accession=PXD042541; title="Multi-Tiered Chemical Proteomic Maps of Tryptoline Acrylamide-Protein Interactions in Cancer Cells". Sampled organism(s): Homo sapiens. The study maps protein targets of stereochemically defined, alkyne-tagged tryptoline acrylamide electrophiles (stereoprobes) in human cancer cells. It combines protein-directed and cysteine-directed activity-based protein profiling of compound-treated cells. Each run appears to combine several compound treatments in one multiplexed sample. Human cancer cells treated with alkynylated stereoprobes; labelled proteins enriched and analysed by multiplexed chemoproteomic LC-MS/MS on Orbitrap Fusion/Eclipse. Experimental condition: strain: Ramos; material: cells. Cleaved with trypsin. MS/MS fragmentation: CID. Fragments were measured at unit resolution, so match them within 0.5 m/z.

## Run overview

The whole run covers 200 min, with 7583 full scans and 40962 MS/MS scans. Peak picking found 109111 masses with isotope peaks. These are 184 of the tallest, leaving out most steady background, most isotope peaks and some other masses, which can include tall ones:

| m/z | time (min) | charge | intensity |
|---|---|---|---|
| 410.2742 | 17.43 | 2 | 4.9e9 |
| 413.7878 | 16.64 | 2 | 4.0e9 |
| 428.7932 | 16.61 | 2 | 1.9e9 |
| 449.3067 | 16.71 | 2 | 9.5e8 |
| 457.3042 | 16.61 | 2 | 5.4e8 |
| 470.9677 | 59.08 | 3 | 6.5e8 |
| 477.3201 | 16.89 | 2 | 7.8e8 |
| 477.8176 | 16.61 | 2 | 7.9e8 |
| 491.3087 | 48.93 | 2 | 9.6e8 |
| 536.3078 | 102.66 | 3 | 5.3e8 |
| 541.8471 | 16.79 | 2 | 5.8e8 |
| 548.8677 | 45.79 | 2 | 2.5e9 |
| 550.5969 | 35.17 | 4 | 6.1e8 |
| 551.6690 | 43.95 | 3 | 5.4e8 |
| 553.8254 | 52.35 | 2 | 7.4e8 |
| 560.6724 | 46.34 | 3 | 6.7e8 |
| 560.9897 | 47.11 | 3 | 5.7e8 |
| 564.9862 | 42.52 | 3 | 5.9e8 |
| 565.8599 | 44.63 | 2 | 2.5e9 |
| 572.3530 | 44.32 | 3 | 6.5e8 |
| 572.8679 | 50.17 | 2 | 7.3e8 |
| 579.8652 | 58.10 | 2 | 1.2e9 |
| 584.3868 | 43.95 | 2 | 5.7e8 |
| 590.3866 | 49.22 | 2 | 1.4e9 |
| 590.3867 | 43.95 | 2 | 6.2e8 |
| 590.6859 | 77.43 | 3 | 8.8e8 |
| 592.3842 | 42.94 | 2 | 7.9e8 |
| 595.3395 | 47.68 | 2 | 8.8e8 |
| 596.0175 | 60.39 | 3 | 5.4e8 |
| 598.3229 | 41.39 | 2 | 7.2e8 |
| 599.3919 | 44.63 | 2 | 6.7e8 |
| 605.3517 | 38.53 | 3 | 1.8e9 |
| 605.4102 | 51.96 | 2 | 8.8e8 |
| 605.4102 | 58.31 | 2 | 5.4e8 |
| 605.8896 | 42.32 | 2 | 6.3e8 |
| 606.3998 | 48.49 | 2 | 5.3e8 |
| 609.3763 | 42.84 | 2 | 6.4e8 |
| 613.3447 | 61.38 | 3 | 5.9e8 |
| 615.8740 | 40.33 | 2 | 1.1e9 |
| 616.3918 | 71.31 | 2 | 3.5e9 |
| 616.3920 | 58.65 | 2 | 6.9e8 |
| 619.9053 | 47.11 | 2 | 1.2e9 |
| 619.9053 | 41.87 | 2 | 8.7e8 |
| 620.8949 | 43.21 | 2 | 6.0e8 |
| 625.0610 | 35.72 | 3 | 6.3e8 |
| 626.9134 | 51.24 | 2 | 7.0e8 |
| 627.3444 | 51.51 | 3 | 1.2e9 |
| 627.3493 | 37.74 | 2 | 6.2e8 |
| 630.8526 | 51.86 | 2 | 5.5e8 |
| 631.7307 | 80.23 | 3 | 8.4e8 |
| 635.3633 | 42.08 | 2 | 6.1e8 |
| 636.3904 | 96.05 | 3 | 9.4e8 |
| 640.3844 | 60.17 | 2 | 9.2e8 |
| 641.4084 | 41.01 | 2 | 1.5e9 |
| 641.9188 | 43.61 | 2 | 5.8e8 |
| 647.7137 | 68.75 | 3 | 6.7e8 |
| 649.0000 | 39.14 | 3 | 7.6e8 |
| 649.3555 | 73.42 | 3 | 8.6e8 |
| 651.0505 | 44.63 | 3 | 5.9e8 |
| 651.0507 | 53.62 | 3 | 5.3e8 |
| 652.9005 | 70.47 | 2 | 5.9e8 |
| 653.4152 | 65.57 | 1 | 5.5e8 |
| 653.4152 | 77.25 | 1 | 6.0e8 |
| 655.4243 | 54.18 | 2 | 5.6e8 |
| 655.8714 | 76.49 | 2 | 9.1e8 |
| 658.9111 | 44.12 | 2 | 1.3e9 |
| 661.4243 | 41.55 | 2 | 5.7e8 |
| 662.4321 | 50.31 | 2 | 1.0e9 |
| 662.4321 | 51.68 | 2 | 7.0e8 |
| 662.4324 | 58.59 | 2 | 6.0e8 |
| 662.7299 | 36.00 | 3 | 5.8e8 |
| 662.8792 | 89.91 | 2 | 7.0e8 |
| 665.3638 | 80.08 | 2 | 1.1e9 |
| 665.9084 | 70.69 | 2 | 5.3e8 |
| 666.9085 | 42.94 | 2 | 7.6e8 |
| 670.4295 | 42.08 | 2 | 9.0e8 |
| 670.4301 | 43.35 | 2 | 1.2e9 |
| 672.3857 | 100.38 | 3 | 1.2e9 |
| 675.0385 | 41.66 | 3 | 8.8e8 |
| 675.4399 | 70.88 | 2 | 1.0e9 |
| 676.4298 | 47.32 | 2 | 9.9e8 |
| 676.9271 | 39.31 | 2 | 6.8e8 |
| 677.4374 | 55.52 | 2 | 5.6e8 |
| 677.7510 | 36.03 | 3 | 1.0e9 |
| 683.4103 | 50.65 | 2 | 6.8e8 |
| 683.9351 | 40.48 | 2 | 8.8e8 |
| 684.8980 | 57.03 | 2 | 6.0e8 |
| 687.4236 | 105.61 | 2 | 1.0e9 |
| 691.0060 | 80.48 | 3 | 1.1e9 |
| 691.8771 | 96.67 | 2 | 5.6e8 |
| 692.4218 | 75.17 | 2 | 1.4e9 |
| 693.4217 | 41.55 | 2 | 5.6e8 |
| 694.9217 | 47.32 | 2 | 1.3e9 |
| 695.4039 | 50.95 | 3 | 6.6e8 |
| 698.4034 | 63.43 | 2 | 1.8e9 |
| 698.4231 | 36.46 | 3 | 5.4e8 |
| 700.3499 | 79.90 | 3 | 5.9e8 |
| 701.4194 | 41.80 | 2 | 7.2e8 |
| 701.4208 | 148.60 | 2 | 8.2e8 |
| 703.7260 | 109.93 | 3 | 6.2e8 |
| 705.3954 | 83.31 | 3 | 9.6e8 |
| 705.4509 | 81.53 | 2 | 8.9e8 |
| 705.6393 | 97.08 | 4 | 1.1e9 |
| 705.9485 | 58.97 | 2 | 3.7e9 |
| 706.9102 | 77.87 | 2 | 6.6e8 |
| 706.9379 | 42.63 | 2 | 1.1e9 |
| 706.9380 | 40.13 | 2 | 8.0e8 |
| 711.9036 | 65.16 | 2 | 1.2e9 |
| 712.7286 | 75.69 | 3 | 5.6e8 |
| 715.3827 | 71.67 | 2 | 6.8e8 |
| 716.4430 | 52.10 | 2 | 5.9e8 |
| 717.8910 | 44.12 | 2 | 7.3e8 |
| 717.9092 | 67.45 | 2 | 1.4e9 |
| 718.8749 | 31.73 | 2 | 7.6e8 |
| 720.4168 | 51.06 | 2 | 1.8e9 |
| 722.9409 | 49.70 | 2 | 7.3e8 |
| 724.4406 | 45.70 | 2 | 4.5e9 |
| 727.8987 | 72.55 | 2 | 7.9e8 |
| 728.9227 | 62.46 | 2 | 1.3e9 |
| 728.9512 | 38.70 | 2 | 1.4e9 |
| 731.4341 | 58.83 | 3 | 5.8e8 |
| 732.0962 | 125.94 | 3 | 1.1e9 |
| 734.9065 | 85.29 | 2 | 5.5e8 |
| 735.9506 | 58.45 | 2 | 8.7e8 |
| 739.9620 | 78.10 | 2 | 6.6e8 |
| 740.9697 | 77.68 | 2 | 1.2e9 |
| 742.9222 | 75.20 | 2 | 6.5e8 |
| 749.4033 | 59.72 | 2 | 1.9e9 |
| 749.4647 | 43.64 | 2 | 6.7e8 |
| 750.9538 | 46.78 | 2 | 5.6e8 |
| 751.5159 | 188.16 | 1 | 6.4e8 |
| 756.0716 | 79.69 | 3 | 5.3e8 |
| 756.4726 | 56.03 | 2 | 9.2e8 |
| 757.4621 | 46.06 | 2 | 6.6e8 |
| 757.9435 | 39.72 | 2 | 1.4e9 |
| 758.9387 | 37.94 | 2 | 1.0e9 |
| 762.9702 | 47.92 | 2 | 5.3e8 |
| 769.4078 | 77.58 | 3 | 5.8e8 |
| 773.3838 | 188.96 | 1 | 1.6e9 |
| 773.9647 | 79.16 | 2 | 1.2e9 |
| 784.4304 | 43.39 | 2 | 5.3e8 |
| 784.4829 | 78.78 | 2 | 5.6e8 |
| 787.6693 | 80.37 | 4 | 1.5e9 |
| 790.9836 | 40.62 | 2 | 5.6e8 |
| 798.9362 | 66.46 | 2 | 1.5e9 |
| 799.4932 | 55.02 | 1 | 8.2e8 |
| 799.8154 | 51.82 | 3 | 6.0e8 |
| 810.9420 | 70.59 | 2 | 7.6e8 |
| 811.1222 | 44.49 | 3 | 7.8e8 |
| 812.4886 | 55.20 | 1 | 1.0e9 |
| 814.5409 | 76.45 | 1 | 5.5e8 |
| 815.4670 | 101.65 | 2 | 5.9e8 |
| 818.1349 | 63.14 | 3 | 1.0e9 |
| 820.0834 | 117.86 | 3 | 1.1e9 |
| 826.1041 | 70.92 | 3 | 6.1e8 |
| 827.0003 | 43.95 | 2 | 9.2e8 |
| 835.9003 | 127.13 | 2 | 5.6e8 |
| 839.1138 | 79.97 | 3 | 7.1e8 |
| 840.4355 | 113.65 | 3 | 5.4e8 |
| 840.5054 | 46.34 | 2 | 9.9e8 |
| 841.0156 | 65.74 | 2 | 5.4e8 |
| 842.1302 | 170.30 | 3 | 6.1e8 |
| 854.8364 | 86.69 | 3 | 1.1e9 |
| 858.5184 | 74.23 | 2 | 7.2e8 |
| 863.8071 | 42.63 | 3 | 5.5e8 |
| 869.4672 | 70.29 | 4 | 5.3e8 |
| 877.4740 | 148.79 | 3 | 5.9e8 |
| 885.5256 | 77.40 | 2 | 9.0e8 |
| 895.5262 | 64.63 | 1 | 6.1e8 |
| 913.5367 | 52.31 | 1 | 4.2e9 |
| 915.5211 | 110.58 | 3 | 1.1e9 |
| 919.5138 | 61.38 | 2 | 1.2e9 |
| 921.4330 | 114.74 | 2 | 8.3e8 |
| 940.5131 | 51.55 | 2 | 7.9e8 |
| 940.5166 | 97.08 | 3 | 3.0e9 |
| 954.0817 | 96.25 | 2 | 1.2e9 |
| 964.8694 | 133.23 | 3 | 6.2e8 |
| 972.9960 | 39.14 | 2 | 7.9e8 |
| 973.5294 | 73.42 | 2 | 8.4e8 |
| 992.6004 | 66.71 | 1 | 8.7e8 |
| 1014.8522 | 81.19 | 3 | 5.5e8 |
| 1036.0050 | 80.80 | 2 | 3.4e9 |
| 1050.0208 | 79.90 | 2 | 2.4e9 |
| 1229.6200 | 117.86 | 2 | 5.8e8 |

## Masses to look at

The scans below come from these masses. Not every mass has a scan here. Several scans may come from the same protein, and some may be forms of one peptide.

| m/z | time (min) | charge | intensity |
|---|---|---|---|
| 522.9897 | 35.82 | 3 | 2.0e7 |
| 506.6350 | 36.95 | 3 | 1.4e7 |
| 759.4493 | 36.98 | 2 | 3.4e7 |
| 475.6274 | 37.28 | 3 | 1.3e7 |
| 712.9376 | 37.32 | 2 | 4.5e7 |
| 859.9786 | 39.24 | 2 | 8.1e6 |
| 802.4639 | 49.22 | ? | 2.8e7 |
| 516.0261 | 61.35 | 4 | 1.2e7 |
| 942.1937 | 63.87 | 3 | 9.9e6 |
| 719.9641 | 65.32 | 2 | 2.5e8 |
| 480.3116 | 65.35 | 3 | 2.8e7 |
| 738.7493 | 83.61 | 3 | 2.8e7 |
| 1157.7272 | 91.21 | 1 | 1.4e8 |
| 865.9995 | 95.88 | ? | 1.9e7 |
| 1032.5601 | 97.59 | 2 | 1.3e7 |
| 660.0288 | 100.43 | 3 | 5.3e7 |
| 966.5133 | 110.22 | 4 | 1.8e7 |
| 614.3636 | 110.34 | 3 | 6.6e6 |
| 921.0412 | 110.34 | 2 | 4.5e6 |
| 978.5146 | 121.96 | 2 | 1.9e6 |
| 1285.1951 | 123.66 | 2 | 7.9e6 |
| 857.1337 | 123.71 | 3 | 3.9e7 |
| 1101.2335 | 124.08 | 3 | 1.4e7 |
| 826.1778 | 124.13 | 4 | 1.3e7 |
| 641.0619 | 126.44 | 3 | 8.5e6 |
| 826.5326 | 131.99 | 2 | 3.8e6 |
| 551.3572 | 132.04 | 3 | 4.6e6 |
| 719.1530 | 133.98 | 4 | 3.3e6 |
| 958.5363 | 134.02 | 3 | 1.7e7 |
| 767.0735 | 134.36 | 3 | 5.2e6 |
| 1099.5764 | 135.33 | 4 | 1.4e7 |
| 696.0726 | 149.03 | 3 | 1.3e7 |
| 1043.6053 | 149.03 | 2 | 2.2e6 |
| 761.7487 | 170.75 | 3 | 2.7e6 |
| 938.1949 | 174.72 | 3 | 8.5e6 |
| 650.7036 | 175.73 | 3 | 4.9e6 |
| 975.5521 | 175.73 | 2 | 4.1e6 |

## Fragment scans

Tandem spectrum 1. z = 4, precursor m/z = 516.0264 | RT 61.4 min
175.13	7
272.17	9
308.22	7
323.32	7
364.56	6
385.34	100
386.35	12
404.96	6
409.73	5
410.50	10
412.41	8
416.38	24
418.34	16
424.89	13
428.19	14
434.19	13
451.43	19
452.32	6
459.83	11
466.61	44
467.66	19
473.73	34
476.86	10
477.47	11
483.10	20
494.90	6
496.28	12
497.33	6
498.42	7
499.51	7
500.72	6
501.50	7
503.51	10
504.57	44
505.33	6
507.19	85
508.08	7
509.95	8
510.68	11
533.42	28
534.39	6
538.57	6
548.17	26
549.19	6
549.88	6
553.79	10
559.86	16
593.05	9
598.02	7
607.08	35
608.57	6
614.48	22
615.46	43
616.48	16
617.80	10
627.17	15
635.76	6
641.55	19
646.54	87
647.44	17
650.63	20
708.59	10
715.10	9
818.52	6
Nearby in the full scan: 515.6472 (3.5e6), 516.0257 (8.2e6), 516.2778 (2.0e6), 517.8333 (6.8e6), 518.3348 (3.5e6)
Plausible peptides: {"(tmtpro)-LDLYHEHSFTELPR": "firm"}
Fragment ions: 175.13 [y1], 272.17 [y2], 308.22 [y5²⁺], 385.34 [y3], 386.35 [y3 isotope], 418.34 [b1], 473.73 [b5²⁺], 533.42 [b2], 534.39 [b2 isotope], 607.08 [b7²⁺], 615.46 [y5], 616.48 [y5 isotope], 627.17 [y10²⁺], 641.55 [b8-H2O²⁺], 646.54 [b3], 647.44 [b3 isotope], 650.63 [b8²⁺], 708.59 [y11²⁺], 715.10 [b9-H2O²⁺]

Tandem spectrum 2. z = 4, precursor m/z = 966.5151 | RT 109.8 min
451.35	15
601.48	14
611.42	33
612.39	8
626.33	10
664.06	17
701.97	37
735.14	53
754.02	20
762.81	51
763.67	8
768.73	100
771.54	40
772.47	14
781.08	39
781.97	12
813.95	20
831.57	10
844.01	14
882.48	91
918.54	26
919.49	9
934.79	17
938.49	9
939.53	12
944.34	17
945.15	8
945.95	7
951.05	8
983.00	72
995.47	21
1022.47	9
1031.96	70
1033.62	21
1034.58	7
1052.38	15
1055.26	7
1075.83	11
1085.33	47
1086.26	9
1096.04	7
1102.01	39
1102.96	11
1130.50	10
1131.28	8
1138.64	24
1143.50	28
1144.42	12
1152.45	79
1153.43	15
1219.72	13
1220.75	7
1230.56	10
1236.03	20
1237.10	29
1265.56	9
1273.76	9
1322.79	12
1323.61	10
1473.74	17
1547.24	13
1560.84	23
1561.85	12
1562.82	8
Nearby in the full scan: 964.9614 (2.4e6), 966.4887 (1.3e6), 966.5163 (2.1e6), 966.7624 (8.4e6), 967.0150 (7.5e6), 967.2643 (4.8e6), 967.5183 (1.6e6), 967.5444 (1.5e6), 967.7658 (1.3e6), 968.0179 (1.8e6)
Plausible peptides: {"(tmtpro)-EK(tmtpro)GYDK(tmtpro)ELLNVTPEDWDFC(cam)C(cam)K(tmtpro)": "firm"}
Fragment ions: 451.35 [y1], 601.48 [b5²⁺], 611.42 [y2], 612.39 [y2 isotope], 701.97 [b10³⁺], 735.14 [b11³⁺], 768.73 [b12³⁺], 771.54 [y3], 772.47 [y3 isotope], 781.08 [y9²⁺], 831.57 [y10²⁺], 844.01 [b14³⁺], 882.48 [b15³⁺ or b7²⁺], 918.54 [y4], 919.49 [y4 isotope], 944.34 [b16³⁺], 983.00 [b17³⁺], 995.47 [b9²⁺], 1031.96 [b18³⁺], 1033.62 [y5], 1034.58 [y5 isotope], 1052.38 [b10²⁺], 1085.33 [b19³⁺], 1102.01 [b11²⁺], 1143.50 [b12-H2O²⁺], 1152.45 [b12²⁺], 1219.72 [y6], 1220.75 [y6 isotope], 1265.56 [b14²⁺], 1322.79 [b15²⁺ or y16-H2O²⁺], 1473.74 [b17²⁺], 1547.24 [b18²⁺], 1560.84 [y9], 1561.85 [y9 isotope]

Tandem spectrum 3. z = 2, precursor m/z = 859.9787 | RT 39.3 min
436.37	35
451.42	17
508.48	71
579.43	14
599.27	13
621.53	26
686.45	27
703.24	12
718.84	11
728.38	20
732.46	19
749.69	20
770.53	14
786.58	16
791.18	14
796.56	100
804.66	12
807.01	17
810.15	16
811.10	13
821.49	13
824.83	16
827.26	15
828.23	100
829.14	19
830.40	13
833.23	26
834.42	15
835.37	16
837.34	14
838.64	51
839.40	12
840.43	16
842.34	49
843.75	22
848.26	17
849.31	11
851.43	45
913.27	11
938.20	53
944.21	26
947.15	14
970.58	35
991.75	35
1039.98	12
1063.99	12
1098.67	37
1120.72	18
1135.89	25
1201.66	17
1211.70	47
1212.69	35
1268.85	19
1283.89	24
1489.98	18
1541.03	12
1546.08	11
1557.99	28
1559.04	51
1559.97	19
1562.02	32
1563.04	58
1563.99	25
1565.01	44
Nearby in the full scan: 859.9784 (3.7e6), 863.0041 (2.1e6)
Plausible peptides: {"(tmtpro)-MYENQQLGK(tmtpro)": "firm"}
Fragment ions: 436.37 [b1], 451.42 [y1], 508.48 [y2], 599.27 [b2], 621.53 [y3], 728.38 [b3], 749.69 [y4], 851.43 [parent-H2O²⁺], 970.58 [b5], 991.75 [y6], 1098.67 [b6], 1120.72 [y7], 1211.70 [b7], 1212.69 [b7 isotope], 1268.85 [b8], 1283.89 [y8]

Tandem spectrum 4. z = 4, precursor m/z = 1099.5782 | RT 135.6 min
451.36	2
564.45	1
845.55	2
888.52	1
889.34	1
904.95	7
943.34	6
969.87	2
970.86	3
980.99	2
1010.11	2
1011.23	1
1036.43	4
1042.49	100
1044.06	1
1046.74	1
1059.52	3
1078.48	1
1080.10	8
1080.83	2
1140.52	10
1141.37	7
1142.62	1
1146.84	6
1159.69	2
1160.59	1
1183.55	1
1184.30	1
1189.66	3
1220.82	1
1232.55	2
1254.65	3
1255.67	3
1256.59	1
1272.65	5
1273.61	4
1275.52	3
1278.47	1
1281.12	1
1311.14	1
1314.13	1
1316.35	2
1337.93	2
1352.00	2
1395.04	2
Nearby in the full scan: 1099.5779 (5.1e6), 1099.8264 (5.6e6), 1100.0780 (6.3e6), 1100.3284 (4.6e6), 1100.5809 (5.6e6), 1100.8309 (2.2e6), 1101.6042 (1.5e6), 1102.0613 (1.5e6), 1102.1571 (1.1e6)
Plausible peptides: {"TLENDEEQEALPSLDK(tmtpro)PGWYSQGNAVHLYELLK(tmtpro)": "good"}
Fragment ions: 904.95 [y18³⁺], 980.99 [y20³⁺], 1059.52 [b16²⁺], 1140.52 [y17²⁺], 1159.69 [b10], 1160.59 [b10 isotope], 1254.65 [b11-H2O], 1255.67 [b11-NH3], 1256.59 [b11-NH3 isotope], 1272.65 [b11], 1273.61 [b11 isotope]

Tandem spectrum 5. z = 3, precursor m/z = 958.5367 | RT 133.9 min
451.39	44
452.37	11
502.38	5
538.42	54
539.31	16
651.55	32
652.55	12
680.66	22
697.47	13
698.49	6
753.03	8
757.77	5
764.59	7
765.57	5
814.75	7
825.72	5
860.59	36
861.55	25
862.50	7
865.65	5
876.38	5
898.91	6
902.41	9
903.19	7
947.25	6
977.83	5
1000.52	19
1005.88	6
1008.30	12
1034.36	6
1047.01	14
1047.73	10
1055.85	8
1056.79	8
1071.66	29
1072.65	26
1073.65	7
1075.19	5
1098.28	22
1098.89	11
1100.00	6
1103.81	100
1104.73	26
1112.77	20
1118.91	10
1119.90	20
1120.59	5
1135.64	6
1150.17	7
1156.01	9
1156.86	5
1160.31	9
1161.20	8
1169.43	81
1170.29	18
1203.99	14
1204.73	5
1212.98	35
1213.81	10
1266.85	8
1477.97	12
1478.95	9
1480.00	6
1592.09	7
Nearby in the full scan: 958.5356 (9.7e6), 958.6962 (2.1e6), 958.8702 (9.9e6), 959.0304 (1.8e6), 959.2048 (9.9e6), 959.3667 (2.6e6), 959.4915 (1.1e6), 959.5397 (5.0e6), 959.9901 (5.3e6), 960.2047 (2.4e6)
Plausible peptides: {"(tmtpro)-TAGYYPNPPLVLSSDETLISK(tmtpro)": "firm"}
Fragment ions: 451.39 [y1], 452.37 [y1 isotope], 538.42 [y2], 539.31 [y2 isotope], 651.55 [y3], 652.55 [y3 isotope], 697.47 [b4], 698.49 [b4 isotope], 764.59 [y4], 860.59 [b5], 861.55 [b5 isotope], 865.65 [y5], 902.41 [y14²⁺], 1055.85 [b17²⁺], 1071.66 [b7], 1266.85 [y9-NH3], 1477.97 [b11 or y11-H2O], 1592.09 [y12-NH3]

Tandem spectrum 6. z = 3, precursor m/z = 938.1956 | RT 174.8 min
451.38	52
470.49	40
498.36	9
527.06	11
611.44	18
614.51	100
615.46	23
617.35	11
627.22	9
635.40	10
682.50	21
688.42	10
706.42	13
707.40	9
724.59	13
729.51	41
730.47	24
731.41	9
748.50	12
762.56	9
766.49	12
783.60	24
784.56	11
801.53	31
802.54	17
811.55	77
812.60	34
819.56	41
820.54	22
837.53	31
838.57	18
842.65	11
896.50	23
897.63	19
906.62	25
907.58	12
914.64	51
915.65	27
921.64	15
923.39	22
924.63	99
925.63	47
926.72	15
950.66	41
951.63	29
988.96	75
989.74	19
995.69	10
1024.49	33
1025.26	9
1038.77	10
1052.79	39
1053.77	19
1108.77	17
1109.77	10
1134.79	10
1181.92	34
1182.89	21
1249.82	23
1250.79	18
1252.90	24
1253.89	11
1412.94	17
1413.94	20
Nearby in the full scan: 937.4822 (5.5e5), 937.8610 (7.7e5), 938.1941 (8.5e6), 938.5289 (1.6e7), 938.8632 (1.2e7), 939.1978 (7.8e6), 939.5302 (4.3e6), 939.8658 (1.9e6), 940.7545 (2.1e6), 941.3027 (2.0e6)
Plausible peptides: {"ISTYSTIAIPSIEAIAELPLDYK(tmtpro)": "firm"}
Fragment ions: 451.38 [y1], 470.49 [y5²⁺], 527.06 [y6²⁺], 614.51 [y2], 615.46 [y2 isotope], 627.22 [y8²⁺], 635.40 [b6-H2O], 724.59 [b14²⁺], 729.51 [y3], 730.47 [y3 isotope], 748.50 [b7-H2O], 766.49 [b7], 783.60 [y11²⁺], 819.56 [b8-H2O], 820.54 [b8-H2O isotope], 837.53 [b8], 838.57 [b8 isotope], 842.65 [y4], 921.64 [y5-H2O], 950.66 [b9], 951.63 [b9 isotope], 988.96 [y15²⁺], 1024.49 [y16²⁺], 1052.79 [y6], 1053.77 [y6 isotope], 1134.79 [b11], 1181.92 [b22²⁺ or y7], 1252.90 [y8], 1253.89 [y8 isotope]

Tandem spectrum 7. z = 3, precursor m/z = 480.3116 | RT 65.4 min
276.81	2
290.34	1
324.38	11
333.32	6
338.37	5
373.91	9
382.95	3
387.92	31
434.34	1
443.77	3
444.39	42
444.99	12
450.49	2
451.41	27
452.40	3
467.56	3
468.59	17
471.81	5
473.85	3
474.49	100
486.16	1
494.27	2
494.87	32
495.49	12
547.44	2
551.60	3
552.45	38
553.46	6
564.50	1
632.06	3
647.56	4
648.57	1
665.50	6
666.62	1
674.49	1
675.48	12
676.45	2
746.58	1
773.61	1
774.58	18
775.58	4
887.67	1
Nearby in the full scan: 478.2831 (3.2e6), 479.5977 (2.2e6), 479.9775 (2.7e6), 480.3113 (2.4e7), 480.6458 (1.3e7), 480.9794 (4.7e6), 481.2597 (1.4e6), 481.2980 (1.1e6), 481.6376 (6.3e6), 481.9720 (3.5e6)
Plausible peptides: {"(tmtpro)-ELQVLTK(tmtpro)": "firm"}
Fragment ions: 276.81 [y2²⁺], 333.32 [y3²⁺], 373.91 [y4-H2O²⁺], 382.95 [y4²⁺], 387.92 [b4²⁺], 444.39 [b5²⁺], 451.41 [y1], 452.40 [y1 isotope], 474.49 [parent-H2O³⁺], 494.87 [b6²⁺], 547.44 [b2], 552.45 [y2], 553.46 [y2 isotope], 665.50 [y3], 666.62 [y3 isotope], 675.48 [b3], 676.45 [b3 isotope], 774.58 [b4], 775.58 [b4 isotope], 887.67 [b5]

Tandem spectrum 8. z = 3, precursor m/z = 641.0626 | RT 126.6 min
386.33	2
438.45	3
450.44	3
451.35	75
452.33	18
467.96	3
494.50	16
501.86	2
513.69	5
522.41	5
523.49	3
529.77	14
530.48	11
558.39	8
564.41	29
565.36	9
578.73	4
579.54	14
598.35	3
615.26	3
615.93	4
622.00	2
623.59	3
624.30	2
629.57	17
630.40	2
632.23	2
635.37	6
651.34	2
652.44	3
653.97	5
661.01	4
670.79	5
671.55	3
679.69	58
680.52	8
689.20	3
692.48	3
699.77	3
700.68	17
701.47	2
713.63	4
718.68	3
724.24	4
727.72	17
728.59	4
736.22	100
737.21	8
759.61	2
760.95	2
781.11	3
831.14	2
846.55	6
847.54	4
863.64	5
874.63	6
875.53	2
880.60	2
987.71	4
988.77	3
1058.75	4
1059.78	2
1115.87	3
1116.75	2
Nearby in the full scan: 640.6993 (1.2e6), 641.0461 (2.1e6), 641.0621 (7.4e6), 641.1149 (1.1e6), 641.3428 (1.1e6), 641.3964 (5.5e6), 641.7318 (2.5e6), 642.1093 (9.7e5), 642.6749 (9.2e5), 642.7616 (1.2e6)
Plausible peptides: {"(tmtpro)-LEVLDLAGNQLK(tmtpro)": "firm"}
Fragment ions: 451.35 [y1], 452.33 [y1 isotope], 467.96 [y6²⁺], 494.50 [b6²⁺], 529.77 [b7²⁺], 564.41 [y2], 565.36 [y2 isotope], 629.57 [y9-H2O²⁺], 679.69 [b10²⁺], 692.48 [y3], 736.22 [b11²⁺], 759.61 [b4], 863.64 [y5], 874.63 [b5], 875.53 [b5 isotope], 987.71 [b6], 988.77 [b6 isotope], 1058.75 [b7], 1059.78 [b7 isotope], 1115.87 [b8], 1116.75 [b8 isotope]

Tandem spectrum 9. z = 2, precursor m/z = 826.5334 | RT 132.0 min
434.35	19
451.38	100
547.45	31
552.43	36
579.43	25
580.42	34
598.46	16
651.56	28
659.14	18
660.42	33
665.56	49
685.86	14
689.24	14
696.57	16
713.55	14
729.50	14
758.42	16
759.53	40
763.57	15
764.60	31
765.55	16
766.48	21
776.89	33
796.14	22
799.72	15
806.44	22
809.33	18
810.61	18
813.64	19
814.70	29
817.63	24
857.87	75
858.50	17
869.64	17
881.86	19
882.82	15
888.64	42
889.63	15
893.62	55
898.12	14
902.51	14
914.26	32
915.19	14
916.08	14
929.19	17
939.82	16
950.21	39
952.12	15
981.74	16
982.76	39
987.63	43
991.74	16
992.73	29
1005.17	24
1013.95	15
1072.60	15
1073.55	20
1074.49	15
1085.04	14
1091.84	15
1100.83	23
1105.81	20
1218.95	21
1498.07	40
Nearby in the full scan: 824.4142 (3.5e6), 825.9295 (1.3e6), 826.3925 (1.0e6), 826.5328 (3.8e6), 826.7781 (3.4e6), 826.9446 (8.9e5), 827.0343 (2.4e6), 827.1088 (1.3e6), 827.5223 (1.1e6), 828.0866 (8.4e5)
Plausible peptides: {"(tmtpro)-EILVEVLTK(tmtpro)": "firm"}
Fragment ions: 434.35 [b1], 451.38 [y1], 547.45 [b2], 552.43 [y2], 660.42 [b3], 665.56 [y3], 759.53 [b4], 764.60 [y4], 765.55 [y4 isotope], 817.63 [parent-H2O²⁺], 888.64 [b5], 889.63 [b5 isotope], 893.62 [y5], 987.63 [b6], 992.73 [y6], 1100.83 [b7], 1105.81 [y7], 1218.95 [y8]

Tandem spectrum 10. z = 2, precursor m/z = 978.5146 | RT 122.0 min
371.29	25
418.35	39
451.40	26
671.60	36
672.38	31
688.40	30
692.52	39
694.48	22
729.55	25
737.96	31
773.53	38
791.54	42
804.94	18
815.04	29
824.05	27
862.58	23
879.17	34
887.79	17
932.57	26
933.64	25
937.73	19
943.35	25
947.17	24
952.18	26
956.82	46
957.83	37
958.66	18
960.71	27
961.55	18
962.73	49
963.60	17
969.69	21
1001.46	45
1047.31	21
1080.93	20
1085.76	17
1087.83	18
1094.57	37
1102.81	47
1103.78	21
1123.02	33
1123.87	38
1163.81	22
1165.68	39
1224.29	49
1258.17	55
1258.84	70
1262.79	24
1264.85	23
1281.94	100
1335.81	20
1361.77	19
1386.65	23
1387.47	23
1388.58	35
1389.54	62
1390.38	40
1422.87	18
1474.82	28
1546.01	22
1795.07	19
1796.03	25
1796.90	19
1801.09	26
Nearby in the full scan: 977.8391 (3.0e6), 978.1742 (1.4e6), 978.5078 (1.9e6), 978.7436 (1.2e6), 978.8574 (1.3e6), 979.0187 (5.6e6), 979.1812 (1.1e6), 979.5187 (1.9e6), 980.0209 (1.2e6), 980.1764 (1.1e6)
Plausible peptides: {"(tmtpro)-TQSAVADWVYNELR": "firm"}
Fragment ions: 692.52 [b4], 694.48 [y5], 773.53 [b5-H2O], 791.54 [b5], 862.58 [b6], 960.71 [b7-NH3], 961.55 [b7-NH3 isotope], 969.69 [parent-H2O²⁺], 1094.57 [y8], 1163.81 [b8], 1165.68 [y9], 1262.79 [b9], 1264.85 [y10], 1335.81 [y11], 1422.87 [y12]

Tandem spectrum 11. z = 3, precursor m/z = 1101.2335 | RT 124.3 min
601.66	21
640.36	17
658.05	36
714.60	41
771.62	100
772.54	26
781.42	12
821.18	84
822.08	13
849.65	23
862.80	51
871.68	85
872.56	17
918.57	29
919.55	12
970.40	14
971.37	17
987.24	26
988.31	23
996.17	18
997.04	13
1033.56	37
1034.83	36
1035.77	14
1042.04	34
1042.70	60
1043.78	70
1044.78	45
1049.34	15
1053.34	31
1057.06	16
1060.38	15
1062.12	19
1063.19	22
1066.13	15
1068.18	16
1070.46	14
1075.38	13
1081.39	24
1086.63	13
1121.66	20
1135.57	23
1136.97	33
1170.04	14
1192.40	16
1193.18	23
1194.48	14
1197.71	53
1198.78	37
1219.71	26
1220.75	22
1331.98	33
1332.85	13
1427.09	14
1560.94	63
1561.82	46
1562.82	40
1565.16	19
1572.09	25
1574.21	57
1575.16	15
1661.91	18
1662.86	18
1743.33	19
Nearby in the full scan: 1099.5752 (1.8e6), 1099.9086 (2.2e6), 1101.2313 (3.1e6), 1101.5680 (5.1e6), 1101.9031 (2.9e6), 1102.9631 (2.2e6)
Relative to scan 2, this peptide measures about 561.35 Da lighter. The peaks in common include that scan's y4, y5, y6 and y9. Moved by the same mass, divided by the ion's charge: that scan's b9²⁺ to 714.60 (b7²⁺ here), b11²⁺ to 821.18 (b9²⁺ here), b12²⁺ to 871.68 (b10²⁺ here).
Plausible peptides: {"(tmtpro)-GYDK(tmtpro)ELLNVTPEDWDFC(cam)C(cam)K(tmtpro)": "firm"}
Fragment ions: 601.66 [b5²⁺], 640.36 [b3], 658.05 [b6²⁺], 714.60 [b7²⁺], 771.62 [y3 or b8²⁺], 821.18 [b9²⁺], 862.80 [b10-H2O²⁺], 871.68 [b10²⁺], 918.57 [y4], 919.55 [y4 isotope], 1033.56 [y5], 1135.57 [b14²⁺], 1219.71 [y6], 1220.75 [y6 isotope], 1331.98 [y16²⁺], 1560.94 [y9], 1561.82 [y9 isotope], 1661.91 [y10], 1662.86 [y10 isotope]

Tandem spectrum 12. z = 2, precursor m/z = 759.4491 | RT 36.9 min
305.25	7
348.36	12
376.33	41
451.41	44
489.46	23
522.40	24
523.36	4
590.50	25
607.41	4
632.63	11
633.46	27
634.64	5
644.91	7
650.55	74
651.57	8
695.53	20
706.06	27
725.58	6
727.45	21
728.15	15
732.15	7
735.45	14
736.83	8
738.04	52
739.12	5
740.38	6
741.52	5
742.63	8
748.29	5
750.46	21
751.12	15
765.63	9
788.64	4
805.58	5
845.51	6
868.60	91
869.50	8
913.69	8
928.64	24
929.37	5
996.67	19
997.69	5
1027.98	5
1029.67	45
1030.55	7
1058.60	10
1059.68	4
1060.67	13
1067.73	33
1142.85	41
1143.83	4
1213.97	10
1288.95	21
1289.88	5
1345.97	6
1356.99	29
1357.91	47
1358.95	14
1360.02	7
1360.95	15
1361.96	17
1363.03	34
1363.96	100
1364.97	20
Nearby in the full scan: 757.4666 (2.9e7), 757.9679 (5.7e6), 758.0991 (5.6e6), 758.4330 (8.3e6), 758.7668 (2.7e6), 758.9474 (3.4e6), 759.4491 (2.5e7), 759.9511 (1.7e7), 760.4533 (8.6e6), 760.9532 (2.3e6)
Plausible peptides: {"(tmtpro)-ALTYDQAK(tmtpro)": "firm"}
Fragment ions: 348.36 [a1], 376.33 [b1], 451.41 [y1], 489.46 [b2], 522.40 [y2], 523.36 [y2 isotope], 590.50 [b3], 633.46 [y3-NH3], 634.64 [y3-NH3 isotope], 650.55 [y3], 651.57 [y3 isotope], 725.58 [a4], 750.46 [parent-H2O²⁺], 765.63 [y4], 868.60 [b5], 869.50 [b5 isotope], 928.64 [y5], 996.67 [b6], 997.69 [b6 isotope], 1029.67 [y6], 1030.55 [y6 isotope], 1067.73 [b7], 1142.85 [y7], 1143.83 [y7 isotope]

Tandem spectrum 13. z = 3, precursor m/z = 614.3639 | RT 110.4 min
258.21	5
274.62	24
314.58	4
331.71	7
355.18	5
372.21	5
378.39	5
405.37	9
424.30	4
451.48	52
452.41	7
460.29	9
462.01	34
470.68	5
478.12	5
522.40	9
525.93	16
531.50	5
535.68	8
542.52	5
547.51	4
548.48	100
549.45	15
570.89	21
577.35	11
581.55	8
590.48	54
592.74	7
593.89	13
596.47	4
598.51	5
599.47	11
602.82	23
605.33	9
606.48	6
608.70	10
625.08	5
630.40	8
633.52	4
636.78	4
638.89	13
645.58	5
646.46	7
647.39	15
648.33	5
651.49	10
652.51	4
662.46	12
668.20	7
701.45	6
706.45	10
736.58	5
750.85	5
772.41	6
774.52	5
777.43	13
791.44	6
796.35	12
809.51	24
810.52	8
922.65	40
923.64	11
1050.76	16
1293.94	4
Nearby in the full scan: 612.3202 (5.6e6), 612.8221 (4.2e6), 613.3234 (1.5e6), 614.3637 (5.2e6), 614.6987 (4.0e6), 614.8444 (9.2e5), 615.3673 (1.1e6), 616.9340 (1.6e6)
Plausible peptides: {"(tmtpro)-LLDYLQENPK(tmtpro)": "firm"}
Fragment ions: 331.71 [y3²⁺], 405.37 [b4²⁺], 451.48 [y1], 452.41 [y1 isotope], 460.29 [y5²⁺], 462.01 [b5²⁺], 525.93 [b6²⁺], 531.50 [b2], 548.48 [y2], 549.45 [y2 isotope], 581.55 [b7-H2O²⁺], 590.48 [b7²⁺], 598.51 [y7²⁺], 608.70 [parent-H2O³⁺], 646.46 [b3], 662.46 [y3], 774.52 [y4-NH3], 809.51 [b4], 810.52 [b4 isotope], 922.65 [b5], 923.64 [b5 isotope], 1050.76 [b6]

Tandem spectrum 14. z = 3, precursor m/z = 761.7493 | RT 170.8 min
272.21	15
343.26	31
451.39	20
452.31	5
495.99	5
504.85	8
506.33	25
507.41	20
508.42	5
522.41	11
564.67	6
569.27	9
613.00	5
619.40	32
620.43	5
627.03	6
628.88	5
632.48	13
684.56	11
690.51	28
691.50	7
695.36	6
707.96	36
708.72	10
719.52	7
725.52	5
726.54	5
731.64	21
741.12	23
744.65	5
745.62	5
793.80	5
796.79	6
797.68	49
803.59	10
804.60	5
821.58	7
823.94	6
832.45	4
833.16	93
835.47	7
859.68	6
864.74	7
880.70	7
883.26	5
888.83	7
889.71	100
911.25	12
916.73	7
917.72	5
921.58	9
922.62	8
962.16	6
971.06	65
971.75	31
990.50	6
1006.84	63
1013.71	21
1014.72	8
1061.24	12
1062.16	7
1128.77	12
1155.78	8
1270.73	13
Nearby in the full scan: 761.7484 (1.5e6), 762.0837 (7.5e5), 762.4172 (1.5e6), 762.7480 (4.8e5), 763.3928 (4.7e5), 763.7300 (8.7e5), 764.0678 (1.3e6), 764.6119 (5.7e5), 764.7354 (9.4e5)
Plausible peptides: {"(tmtpro)-LDVSSDSFDPLLALYAPR": "firm"}
Fragment ions: 272.21 [y2], 343.26 [y3], 504.85 [b7²⁺], 506.33 [y4], 619.40 [y5], 620.43 [y5 isotope], 627.03 [b9-H2O²⁺], 632.48 [b3], 684.56 [b10²⁺], 690.51 [y6], 719.52 [b4], 741.12 [b11²⁺], 797.68 [b12²⁺], 803.59 [y7], 804.60 [y7 isotope], 833.16 [b13²⁺], 880.70 [b14-H2O²⁺], 889.71 [b14²⁺], 916.73 [y8], 917.72 [y8 isotope], 921.58 [b6], 962.16 [b15-H2O²⁺], 971.06 [b15²⁺], 990.50 [b7-H2O], 1006.84 [b16²⁺], 1013.71 [y9], 1014.72 [y9 isotope], 1128.77 [y10], 1155.78 [b8], 1270.73 [b9]

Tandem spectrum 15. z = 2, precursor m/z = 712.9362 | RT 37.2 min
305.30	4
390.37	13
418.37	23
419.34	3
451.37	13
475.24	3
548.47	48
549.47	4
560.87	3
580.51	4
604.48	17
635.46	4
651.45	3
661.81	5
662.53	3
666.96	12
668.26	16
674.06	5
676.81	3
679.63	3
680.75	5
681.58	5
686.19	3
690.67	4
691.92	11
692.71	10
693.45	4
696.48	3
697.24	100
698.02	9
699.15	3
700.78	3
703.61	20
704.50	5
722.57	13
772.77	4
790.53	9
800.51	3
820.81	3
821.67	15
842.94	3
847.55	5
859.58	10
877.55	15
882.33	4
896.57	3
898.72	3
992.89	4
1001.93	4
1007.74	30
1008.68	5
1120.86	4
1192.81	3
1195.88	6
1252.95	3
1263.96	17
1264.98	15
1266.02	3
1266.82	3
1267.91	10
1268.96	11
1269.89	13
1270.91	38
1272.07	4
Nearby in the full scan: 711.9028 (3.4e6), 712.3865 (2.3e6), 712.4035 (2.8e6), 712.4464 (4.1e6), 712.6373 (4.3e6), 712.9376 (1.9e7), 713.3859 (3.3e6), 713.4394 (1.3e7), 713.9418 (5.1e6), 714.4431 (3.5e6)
Plausible peptides: {"(tmtpro)-IGEVSSPK(tmtpro)": "firm"}
Fragment ions: 390.37 [a1], 418.37 [b1], 419.34 [b1 isotope], 451.37 [y1], 548.47 [y2], 549.47 [y2 isotope], 604.48 [b3], 635.46 [y3], 703.61 [b4], 722.57 [y4], 790.53 [b5], 821.67 [y5], 859.58 [b6-H2O], 877.55 [b6], 1007.74 [y7], 1008.68 [y7 isotope]

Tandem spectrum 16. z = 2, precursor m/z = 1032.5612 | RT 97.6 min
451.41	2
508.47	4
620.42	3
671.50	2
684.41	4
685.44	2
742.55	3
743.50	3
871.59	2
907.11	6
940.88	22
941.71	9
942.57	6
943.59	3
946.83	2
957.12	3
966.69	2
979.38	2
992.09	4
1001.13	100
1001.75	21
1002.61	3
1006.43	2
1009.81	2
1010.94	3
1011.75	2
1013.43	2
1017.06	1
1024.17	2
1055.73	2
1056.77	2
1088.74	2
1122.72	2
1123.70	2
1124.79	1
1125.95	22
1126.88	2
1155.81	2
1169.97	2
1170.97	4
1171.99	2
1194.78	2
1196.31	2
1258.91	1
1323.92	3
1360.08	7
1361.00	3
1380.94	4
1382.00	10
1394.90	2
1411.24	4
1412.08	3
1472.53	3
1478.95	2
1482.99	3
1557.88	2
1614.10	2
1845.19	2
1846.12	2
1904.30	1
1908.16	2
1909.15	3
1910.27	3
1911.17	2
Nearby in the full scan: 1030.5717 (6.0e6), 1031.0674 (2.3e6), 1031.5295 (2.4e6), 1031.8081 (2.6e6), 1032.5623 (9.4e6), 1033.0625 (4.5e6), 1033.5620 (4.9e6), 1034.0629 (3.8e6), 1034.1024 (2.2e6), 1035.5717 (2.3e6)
Plausible peptides: {"(tmtpro)-M(ox)MTPEVLAEAYGK(tmtpro)": "fair", "(tmtpro)-MM(ox)TPEVLAEAYGK(tmtpro)": "speculative"}
Localization is not certain.
Fragment ions for the first candidate: 451.41 [y1], 508.47 [y2], 671.50 [y3], 684.41 [b3], 685.44 [b3 isotope], 742.55 [y4], 871.59 [y5], 1122.72 [b7], 1380.94 [y10]

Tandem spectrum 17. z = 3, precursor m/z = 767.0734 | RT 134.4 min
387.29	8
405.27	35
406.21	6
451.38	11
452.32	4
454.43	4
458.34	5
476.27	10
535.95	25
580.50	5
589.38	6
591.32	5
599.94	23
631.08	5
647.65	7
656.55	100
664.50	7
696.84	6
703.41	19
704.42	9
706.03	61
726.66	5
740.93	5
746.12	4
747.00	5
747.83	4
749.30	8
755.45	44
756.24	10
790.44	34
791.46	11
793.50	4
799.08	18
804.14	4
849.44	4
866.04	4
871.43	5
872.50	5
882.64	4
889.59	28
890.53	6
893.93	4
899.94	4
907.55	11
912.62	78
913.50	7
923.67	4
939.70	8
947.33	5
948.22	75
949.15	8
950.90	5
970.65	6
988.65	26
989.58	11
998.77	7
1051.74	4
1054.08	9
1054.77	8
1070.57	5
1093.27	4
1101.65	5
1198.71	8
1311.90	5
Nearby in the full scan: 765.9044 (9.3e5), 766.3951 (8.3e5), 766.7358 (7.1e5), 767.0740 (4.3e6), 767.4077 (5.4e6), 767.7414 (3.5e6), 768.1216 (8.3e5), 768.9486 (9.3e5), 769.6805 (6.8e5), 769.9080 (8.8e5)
Plausible peptides: {"(tmtpro)-DLMENYQIVVSNLATER": "firm"}
Fragment ions: 387.29 [y3-H2O], 405.27 [y3], 406.21 [y3 isotope], 458.34 [y4-H2O], 476.27 [y4], 535.95 [b6²⁺], 589.38 [y5], 599.94 [b7²⁺], 656.55 [b8²⁺], 664.50 [b3], 703.41 [y6], 704.42 [y6 isotope], 706.03 [b9²⁺], 755.45 [b10²⁺], 790.44 [y7], 791.46 [y7 isotope], 793.50 [b4], 799.08 [b11²⁺], 872.50 [y8-NH3], 889.59 [y8], 907.55 [b5], 912.62 [b13²⁺], 948.22 [b14²⁺], 988.65 [y9], 989.58 [y9 isotope], 998.77 [b15²⁺], 1054.08 [b16-H2O²⁺], 1070.57 [b6], 1101.65 [y10], 1198.71 [b7]

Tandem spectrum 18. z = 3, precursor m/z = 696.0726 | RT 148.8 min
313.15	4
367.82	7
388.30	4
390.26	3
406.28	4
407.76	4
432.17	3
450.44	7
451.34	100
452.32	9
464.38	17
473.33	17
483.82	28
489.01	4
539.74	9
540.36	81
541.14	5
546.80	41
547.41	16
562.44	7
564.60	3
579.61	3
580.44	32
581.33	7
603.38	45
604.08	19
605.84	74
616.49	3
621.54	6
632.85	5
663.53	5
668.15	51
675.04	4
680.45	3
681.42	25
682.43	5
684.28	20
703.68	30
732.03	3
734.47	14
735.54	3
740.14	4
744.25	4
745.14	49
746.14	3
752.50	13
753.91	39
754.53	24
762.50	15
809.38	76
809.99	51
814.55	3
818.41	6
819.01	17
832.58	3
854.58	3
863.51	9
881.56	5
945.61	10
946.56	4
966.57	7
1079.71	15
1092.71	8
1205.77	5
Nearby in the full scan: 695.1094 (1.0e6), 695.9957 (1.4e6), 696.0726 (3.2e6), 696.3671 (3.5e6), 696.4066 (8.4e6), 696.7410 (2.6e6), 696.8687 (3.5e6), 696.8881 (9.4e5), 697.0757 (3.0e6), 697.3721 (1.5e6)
Plausible peptides: {"(tmtpro)-TPIESLFIEATEK(tmtpro)": "firm"}
Fragment ions: 406.28 [b1], 451.34 [y1], 452.32 [y1 isotope], 464.38 [b6-H2O²⁺], 473.33 [b6²⁺], 546.80 [b7²⁺], 580.44 [y2], 581.33 [y2 isotope], 603.38 [b8²⁺], 616.49 [b3], 668.15 [b9²⁺], 681.42 [y3], 682.43 [y3 isotope], 703.68 [b10²⁺], 734.47 [y4-H2O], 745.14 [b11-H2O²⁺], 752.50 [y4], 753.91 [b11²⁺], 809.38 [b12-H2O²⁺], 814.55 [b5-H2O], 832.58 [b5], 863.51 [y5-H2O], 881.56 [y5], 945.61 [b6], 946.56 [b6 isotope], 1092.71 [b7], 1205.77 [b8]

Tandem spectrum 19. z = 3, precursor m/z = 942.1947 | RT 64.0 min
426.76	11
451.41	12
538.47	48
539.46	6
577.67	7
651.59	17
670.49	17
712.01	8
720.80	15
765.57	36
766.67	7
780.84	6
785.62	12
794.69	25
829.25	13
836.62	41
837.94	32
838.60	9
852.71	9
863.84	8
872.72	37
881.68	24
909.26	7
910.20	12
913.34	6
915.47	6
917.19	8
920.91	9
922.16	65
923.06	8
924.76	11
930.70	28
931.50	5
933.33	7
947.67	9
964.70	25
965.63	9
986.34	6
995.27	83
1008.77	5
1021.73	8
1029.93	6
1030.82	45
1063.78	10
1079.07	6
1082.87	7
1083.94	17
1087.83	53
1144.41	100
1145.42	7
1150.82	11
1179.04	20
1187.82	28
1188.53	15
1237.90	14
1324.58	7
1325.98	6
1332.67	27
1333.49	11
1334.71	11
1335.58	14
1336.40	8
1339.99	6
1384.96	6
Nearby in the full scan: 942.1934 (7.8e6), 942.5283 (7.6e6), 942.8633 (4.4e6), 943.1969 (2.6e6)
Plausible peptides: {"(tmtpro)-K(tmtpro)DTEAGETFSSVQANLSK(tmtpro)": "firm"}
Fragment ions: 451.41 [y1], 538.47 [y2], 539.46 [y2 isotope], 577.67 [b5²⁺], 651.59 [y3], 670.49 [b7²⁺], 765.57 [y4], 766.67 [y4 isotope], 785.62 [b9-H2O²⁺], 794.69 [b9²⁺], 829.25 [b10-H2O²⁺], 836.62 [y5], 837.94 [b10²⁺], 852.71 [b2], 881.68 [b11²⁺], 922.16 [b12-H2O²⁺], 947.67 [y6-NH3], 964.70 [y6], 965.63 [y6 isotope], 995.27 [b13²⁺], 1021.73 [b14-H2O²⁺], 1030.82 [b14²⁺], 1063.78 [y7], 1082.87 [b4], 1087.83 [b15²⁺], 1144.41 [b16²⁺], 1150.82 [y8], 1187.82 [b17²⁺], 1237.90 [y9], 1339.99 [b7], 1384.96 [y10]

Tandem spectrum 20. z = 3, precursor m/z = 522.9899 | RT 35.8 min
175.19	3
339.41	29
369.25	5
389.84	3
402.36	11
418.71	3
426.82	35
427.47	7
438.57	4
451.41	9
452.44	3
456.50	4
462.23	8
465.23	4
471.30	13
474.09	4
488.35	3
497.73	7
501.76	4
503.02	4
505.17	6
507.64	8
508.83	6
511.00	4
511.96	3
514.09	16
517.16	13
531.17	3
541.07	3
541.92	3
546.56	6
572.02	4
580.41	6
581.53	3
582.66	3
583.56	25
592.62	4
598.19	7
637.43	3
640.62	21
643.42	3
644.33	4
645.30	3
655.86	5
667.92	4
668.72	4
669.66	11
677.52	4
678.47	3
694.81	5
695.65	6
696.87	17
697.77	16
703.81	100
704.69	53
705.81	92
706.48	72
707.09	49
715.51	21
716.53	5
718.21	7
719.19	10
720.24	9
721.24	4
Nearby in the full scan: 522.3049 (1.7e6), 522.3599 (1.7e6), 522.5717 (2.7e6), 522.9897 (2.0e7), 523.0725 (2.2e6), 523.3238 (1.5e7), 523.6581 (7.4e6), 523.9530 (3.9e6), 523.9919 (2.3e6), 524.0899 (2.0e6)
Plausible peptides: {"(tmtpro)-K(tmtpro)DALENLR": "firm"}
Fragment ions: 175.19 [y1], 402.36 [y3], 426.82 [b2²⁺], 462.23 [b3²⁺], 517.16 [parent-H2O³⁺], 583.56 [b5²⁺], 640.62 [b6²⁺], 644.33 [y5], 696.87 [b7²⁺], 715.51 [y6], 716.53 [y6 isotope]

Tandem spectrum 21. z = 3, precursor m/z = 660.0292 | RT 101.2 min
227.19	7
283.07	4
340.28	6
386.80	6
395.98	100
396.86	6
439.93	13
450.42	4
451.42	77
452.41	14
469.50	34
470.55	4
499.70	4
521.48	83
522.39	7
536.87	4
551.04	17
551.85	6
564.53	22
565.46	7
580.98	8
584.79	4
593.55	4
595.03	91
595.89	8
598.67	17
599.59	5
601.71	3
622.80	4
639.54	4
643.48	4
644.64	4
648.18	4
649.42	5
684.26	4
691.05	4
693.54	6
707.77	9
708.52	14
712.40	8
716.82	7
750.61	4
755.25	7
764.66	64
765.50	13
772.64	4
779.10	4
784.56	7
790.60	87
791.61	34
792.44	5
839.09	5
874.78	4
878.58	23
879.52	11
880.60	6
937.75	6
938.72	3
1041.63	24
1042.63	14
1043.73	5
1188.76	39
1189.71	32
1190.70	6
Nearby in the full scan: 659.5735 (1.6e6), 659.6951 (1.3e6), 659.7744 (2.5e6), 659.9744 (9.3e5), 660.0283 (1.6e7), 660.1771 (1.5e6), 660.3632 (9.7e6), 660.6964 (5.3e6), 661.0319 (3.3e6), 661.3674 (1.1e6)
Plausible peptides: {"(tmtpro)-ENC(cam)GIYFPEIK(tmtpro)": "firm"}
Fragment ions: 395.98 [y4²⁺], 439.93 [b5²⁺], 451.42 [y1], 452.41 [y1 isotope], 469.50 [y5²⁺], 521.48 [b6²⁺], 551.04 [y6²⁺], 564.53 [y2], 565.46 [y2 isotope], 595.03 [b7²⁺], 598.67 [y7-H2O²⁺], 643.48 [b8²⁺], 693.54 [y3], 707.77 [b9²⁺ or y9-NH3²⁺], 708.52 [b3], 764.66 [b10²⁺], 772.64 [y4-H2O], 790.60 [y4], 791.61 [y4 isotope], 878.58 [b5], 879.52 [b5 isotope], 937.75 [y5], 938.72 [y5 isotope], 1041.63 [b6], 1042.63 [b6 isotope], 1188.76 [b7], 1189.71 [b7 isotope]

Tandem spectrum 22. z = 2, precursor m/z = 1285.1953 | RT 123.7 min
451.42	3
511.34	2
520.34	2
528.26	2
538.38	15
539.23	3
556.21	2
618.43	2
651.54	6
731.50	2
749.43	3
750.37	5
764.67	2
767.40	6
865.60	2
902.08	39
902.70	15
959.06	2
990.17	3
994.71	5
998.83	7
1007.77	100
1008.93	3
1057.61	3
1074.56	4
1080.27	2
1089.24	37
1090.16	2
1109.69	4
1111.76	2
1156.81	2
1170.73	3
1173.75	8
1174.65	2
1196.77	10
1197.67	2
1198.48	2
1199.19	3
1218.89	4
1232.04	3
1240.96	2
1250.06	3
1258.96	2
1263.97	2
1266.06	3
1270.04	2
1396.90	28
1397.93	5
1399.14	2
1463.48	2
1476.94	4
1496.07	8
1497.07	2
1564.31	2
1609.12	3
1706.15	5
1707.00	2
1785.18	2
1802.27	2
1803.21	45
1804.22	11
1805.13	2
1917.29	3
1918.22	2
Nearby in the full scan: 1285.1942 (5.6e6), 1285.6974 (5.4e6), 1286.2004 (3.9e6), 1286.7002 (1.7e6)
Relative to scan 5, the neutral mass is about 304.21 Da lighter. Recurring here: scan 5's y1, y3, y4, y5 and y14²⁺. Shifted by that mass: scan 5's b5 to 556.21, b7 to 767.40.
Plausible peptides: {"TAGYYPNPPLVLSSDETLISK(tmtpro)": "firm"}
Fragment ions: 451.42 [y1], 538.38 [y2 or b5-H2O], 556.21 [b5], 651.54 [y3], 749.43 [b7-H2O], 750.37 [b7-NH3], 764.67 [y4], 767.40 [b7], 865.60 [y5], 902.08 [y14²⁺], 959.06 [y15²⁺], 994.71 [y6], 998.83 [y16-H2O²⁺], 1007.77 [y16²⁺], 1057.61 [b10-NH3], 1074.56 [b10], 1089.24 [y17²⁺], 1109.69 [y7], 1156.81 [b11-NH3], 1170.73 [y18²⁺], 1173.75 [b11], 1174.65 [b11 isotope], 1196.77 [y8], 1197.67 [y8 isotope], 1199.19 [y19²⁺], 1396.90 [y10], 1397.93 [y10 isotope], 1496.07 [y11], 1497.07 [y11 isotope], 1609.12 [y12], 1706.15 [y13], 1707.00 [y13 isotope], 1785.18 [y14-H2O], 1803.21 [y14], 1804.22 [y14 isotope], 1917.29 [y15], 1918.22 [y15 isotope]

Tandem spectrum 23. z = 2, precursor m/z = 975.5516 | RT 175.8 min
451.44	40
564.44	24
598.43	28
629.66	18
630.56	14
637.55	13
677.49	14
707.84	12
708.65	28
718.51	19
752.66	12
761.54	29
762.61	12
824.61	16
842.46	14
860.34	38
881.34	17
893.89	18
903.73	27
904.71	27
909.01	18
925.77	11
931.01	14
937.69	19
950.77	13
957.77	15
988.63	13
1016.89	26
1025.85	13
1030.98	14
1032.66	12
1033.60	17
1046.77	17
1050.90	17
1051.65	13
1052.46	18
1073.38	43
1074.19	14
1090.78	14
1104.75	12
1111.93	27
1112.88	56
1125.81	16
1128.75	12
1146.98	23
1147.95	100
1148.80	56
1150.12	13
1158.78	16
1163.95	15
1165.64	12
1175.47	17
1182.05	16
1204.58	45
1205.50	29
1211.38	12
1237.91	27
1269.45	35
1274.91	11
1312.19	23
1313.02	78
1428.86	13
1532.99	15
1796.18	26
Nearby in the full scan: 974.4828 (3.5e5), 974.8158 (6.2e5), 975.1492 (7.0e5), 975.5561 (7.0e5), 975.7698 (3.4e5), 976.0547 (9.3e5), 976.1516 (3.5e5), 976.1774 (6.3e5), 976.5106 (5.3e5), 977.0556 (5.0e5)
Plausible peptides: {"(tmtpro)-LEEQLENLIEFIR": "good"}
Fragment ions: 564.44 [y4], 677.49 [y5], 1033.60 [y8], 1046.77 [b6], 1128.75 [y9-H2O], 1146.98 [y9], 1274.91 [y10], 1532.99 [y12]

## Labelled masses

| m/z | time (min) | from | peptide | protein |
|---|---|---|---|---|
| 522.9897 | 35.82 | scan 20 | (tmtpro)-K(tmtpro)DALENLR | BCL10 |
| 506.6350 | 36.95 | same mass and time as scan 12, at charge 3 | (tmtpro)-ALTYDQAK(tmtpro) | RFC1 |
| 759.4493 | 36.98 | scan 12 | (tmtpro)-ALTYDQAK(tmtpro) | RFC1 |
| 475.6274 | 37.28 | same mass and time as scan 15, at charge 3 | (tmtpro)-IGEVSSPK(tmtpro) | RFC1 |
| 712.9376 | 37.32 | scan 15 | (tmtpro)-IGEVSSPK(tmtpro) | RFC1 |
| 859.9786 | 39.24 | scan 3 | (tmtpro)-MYENQQLGK(tmtpro) | MYO9B |
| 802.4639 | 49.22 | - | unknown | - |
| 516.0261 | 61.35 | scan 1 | (tmtpro)-LDLYHEHSFTELPR | TLR9 |
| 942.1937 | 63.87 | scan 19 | (tmtpro)-K(tmtpro)DTEAGETFSSVQANLSK(tmtpro) | RFC1 |
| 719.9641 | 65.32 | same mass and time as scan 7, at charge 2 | (tmtpro)-ELQVLTK(tmtpro) | PM20D2 |
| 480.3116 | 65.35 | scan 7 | (tmtpro)-ELQVLTK(tmtpro) | PM20D2 |
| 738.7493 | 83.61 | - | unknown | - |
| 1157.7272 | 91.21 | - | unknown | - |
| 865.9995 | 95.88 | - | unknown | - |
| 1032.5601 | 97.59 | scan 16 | (tmtpro)-M(ox)MTPEVLAEAYGK(tmtpro) (site uncertain) | NT5DC1 |
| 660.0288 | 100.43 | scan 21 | (tmtpro)-ENC(cam)GIYFPEIK(tmtpro) | NT5DC1 |
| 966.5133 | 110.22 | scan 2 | (tmtpro)-EK(tmtpro)GYDK(tmtpro)ELLNVTPEDWDFC(cam)C(cam)K(tmtpro) | NT5DC1 |
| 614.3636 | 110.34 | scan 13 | (tmtpro)-LLDYLQENPK(tmtpro) | BCL10 |
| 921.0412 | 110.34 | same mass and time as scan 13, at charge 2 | (tmtpro)-LLDYLQENPK(tmtpro) | BCL10 |
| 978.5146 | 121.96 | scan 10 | (tmtpro)-TQSAVADWVYNELR | TLR9 |
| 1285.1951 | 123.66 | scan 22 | TAGYYPNPPLVLSSDETLISK(tmtpro) | NT5DC1 |
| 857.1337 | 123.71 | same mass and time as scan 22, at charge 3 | TAGYYPNPPLVLSSDETLISK(tmtpro) | NT5DC1 |
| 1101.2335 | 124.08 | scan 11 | (tmtpro)-GYDK(tmtpro)ELLNVTPEDWDFC(cam)C(cam)K(tmtpro) | NT5DC1 |
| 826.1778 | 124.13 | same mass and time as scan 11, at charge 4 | (tmtpro)-GYDK(tmtpro)ELLNVTPEDWDFC(cam)C(cam)K(tmtpro) | NT5DC1 |
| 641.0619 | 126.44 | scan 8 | (tmtpro)-LEVLDLAGNQLK(tmtpro) | TLR9 |
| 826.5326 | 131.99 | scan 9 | (tmtpro)-EILVEVLTK(tmtpro) | MYO9B |
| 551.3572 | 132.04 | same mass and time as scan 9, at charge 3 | (tmtpro)-EILVEVLTK(tmtpro) | MYO9B |
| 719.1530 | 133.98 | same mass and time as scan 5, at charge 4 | (tmtpro)-TAGYYPNPPLVLSSDETLISK(tmtpro) | NT5DC1 |
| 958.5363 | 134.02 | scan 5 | (tmtpro)-TAGYYPNPPLVLSSDETLISK(tmtpro) | NT5DC1 |
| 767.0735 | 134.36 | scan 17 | (tmtpro)-DLMENYQIVVSNLATER | MYO9B |
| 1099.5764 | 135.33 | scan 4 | TLENDEEQEALPSLDK(tmtpro)PGWYSQGNAVHLYELLK(tmtpro) | NT5DC1 |
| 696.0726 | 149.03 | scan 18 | (tmtpro)-TPIESLFIEATEK(tmtpro) | MYO9B |
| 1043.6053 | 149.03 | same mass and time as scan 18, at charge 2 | (tmtpro)-TPIESLFIEATEK(tmtpro) | MYO9B |
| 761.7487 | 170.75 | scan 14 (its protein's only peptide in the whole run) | (tmtpro)-LDVSSDSFDPLLALYAPR | LSM11 (rests on one peptide) |
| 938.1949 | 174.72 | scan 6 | ISTYSTIAIPSIEAIAELPLDYK(tmtpro) | NT5DC1 |
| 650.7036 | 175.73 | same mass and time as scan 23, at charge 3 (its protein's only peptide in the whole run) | (tmtpro)-LEEQLENLIEFIR | PMVK (rests on one peptide) |
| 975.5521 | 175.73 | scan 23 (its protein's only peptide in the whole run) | (tmtpro)-LEEQLENLIEFIR | PMVK (rests on one peptide) |

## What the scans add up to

- Scans 1, 8 and 10: 3 peptides of Toll-like receptor 9 (TLR9, Q9NR96). These scans cover residues 533-546, 679-690 and 879-892 of its 1032 residues.
- Scans 2, 4, 5, 6, 11, 16, 21 and 22: 7 peptides of 5'-nucleotidase domain-containing protein 1 (NT5DC1, Q5TFE4). These scans cover residues 44-64, 93-105, 177-187, 266-298, 402-424 and 435-455 of its 455 residues.
- Scans 3, 9, 17 and 18: 4 peptides of Unconventional myosin-IXb (MYO9B, Q13459). These scans cover residues 202-210, 447-455, 1530-1542 and 1564-1580 of its 2157 residues.
- Scans 12, 15 and 19: 3 peptides of Replication factor C subunit 1 (RFC1, P35251). These scans cover residues 243-260, 307-314 and 827-834 of its 1148 residues.
- Scans 13 and 20: 2 peptides of B-cell lymphoma/leukemia 10 (BCL10, O95999). These scans cover residues 18-25 and 68-77 of its 233 residues.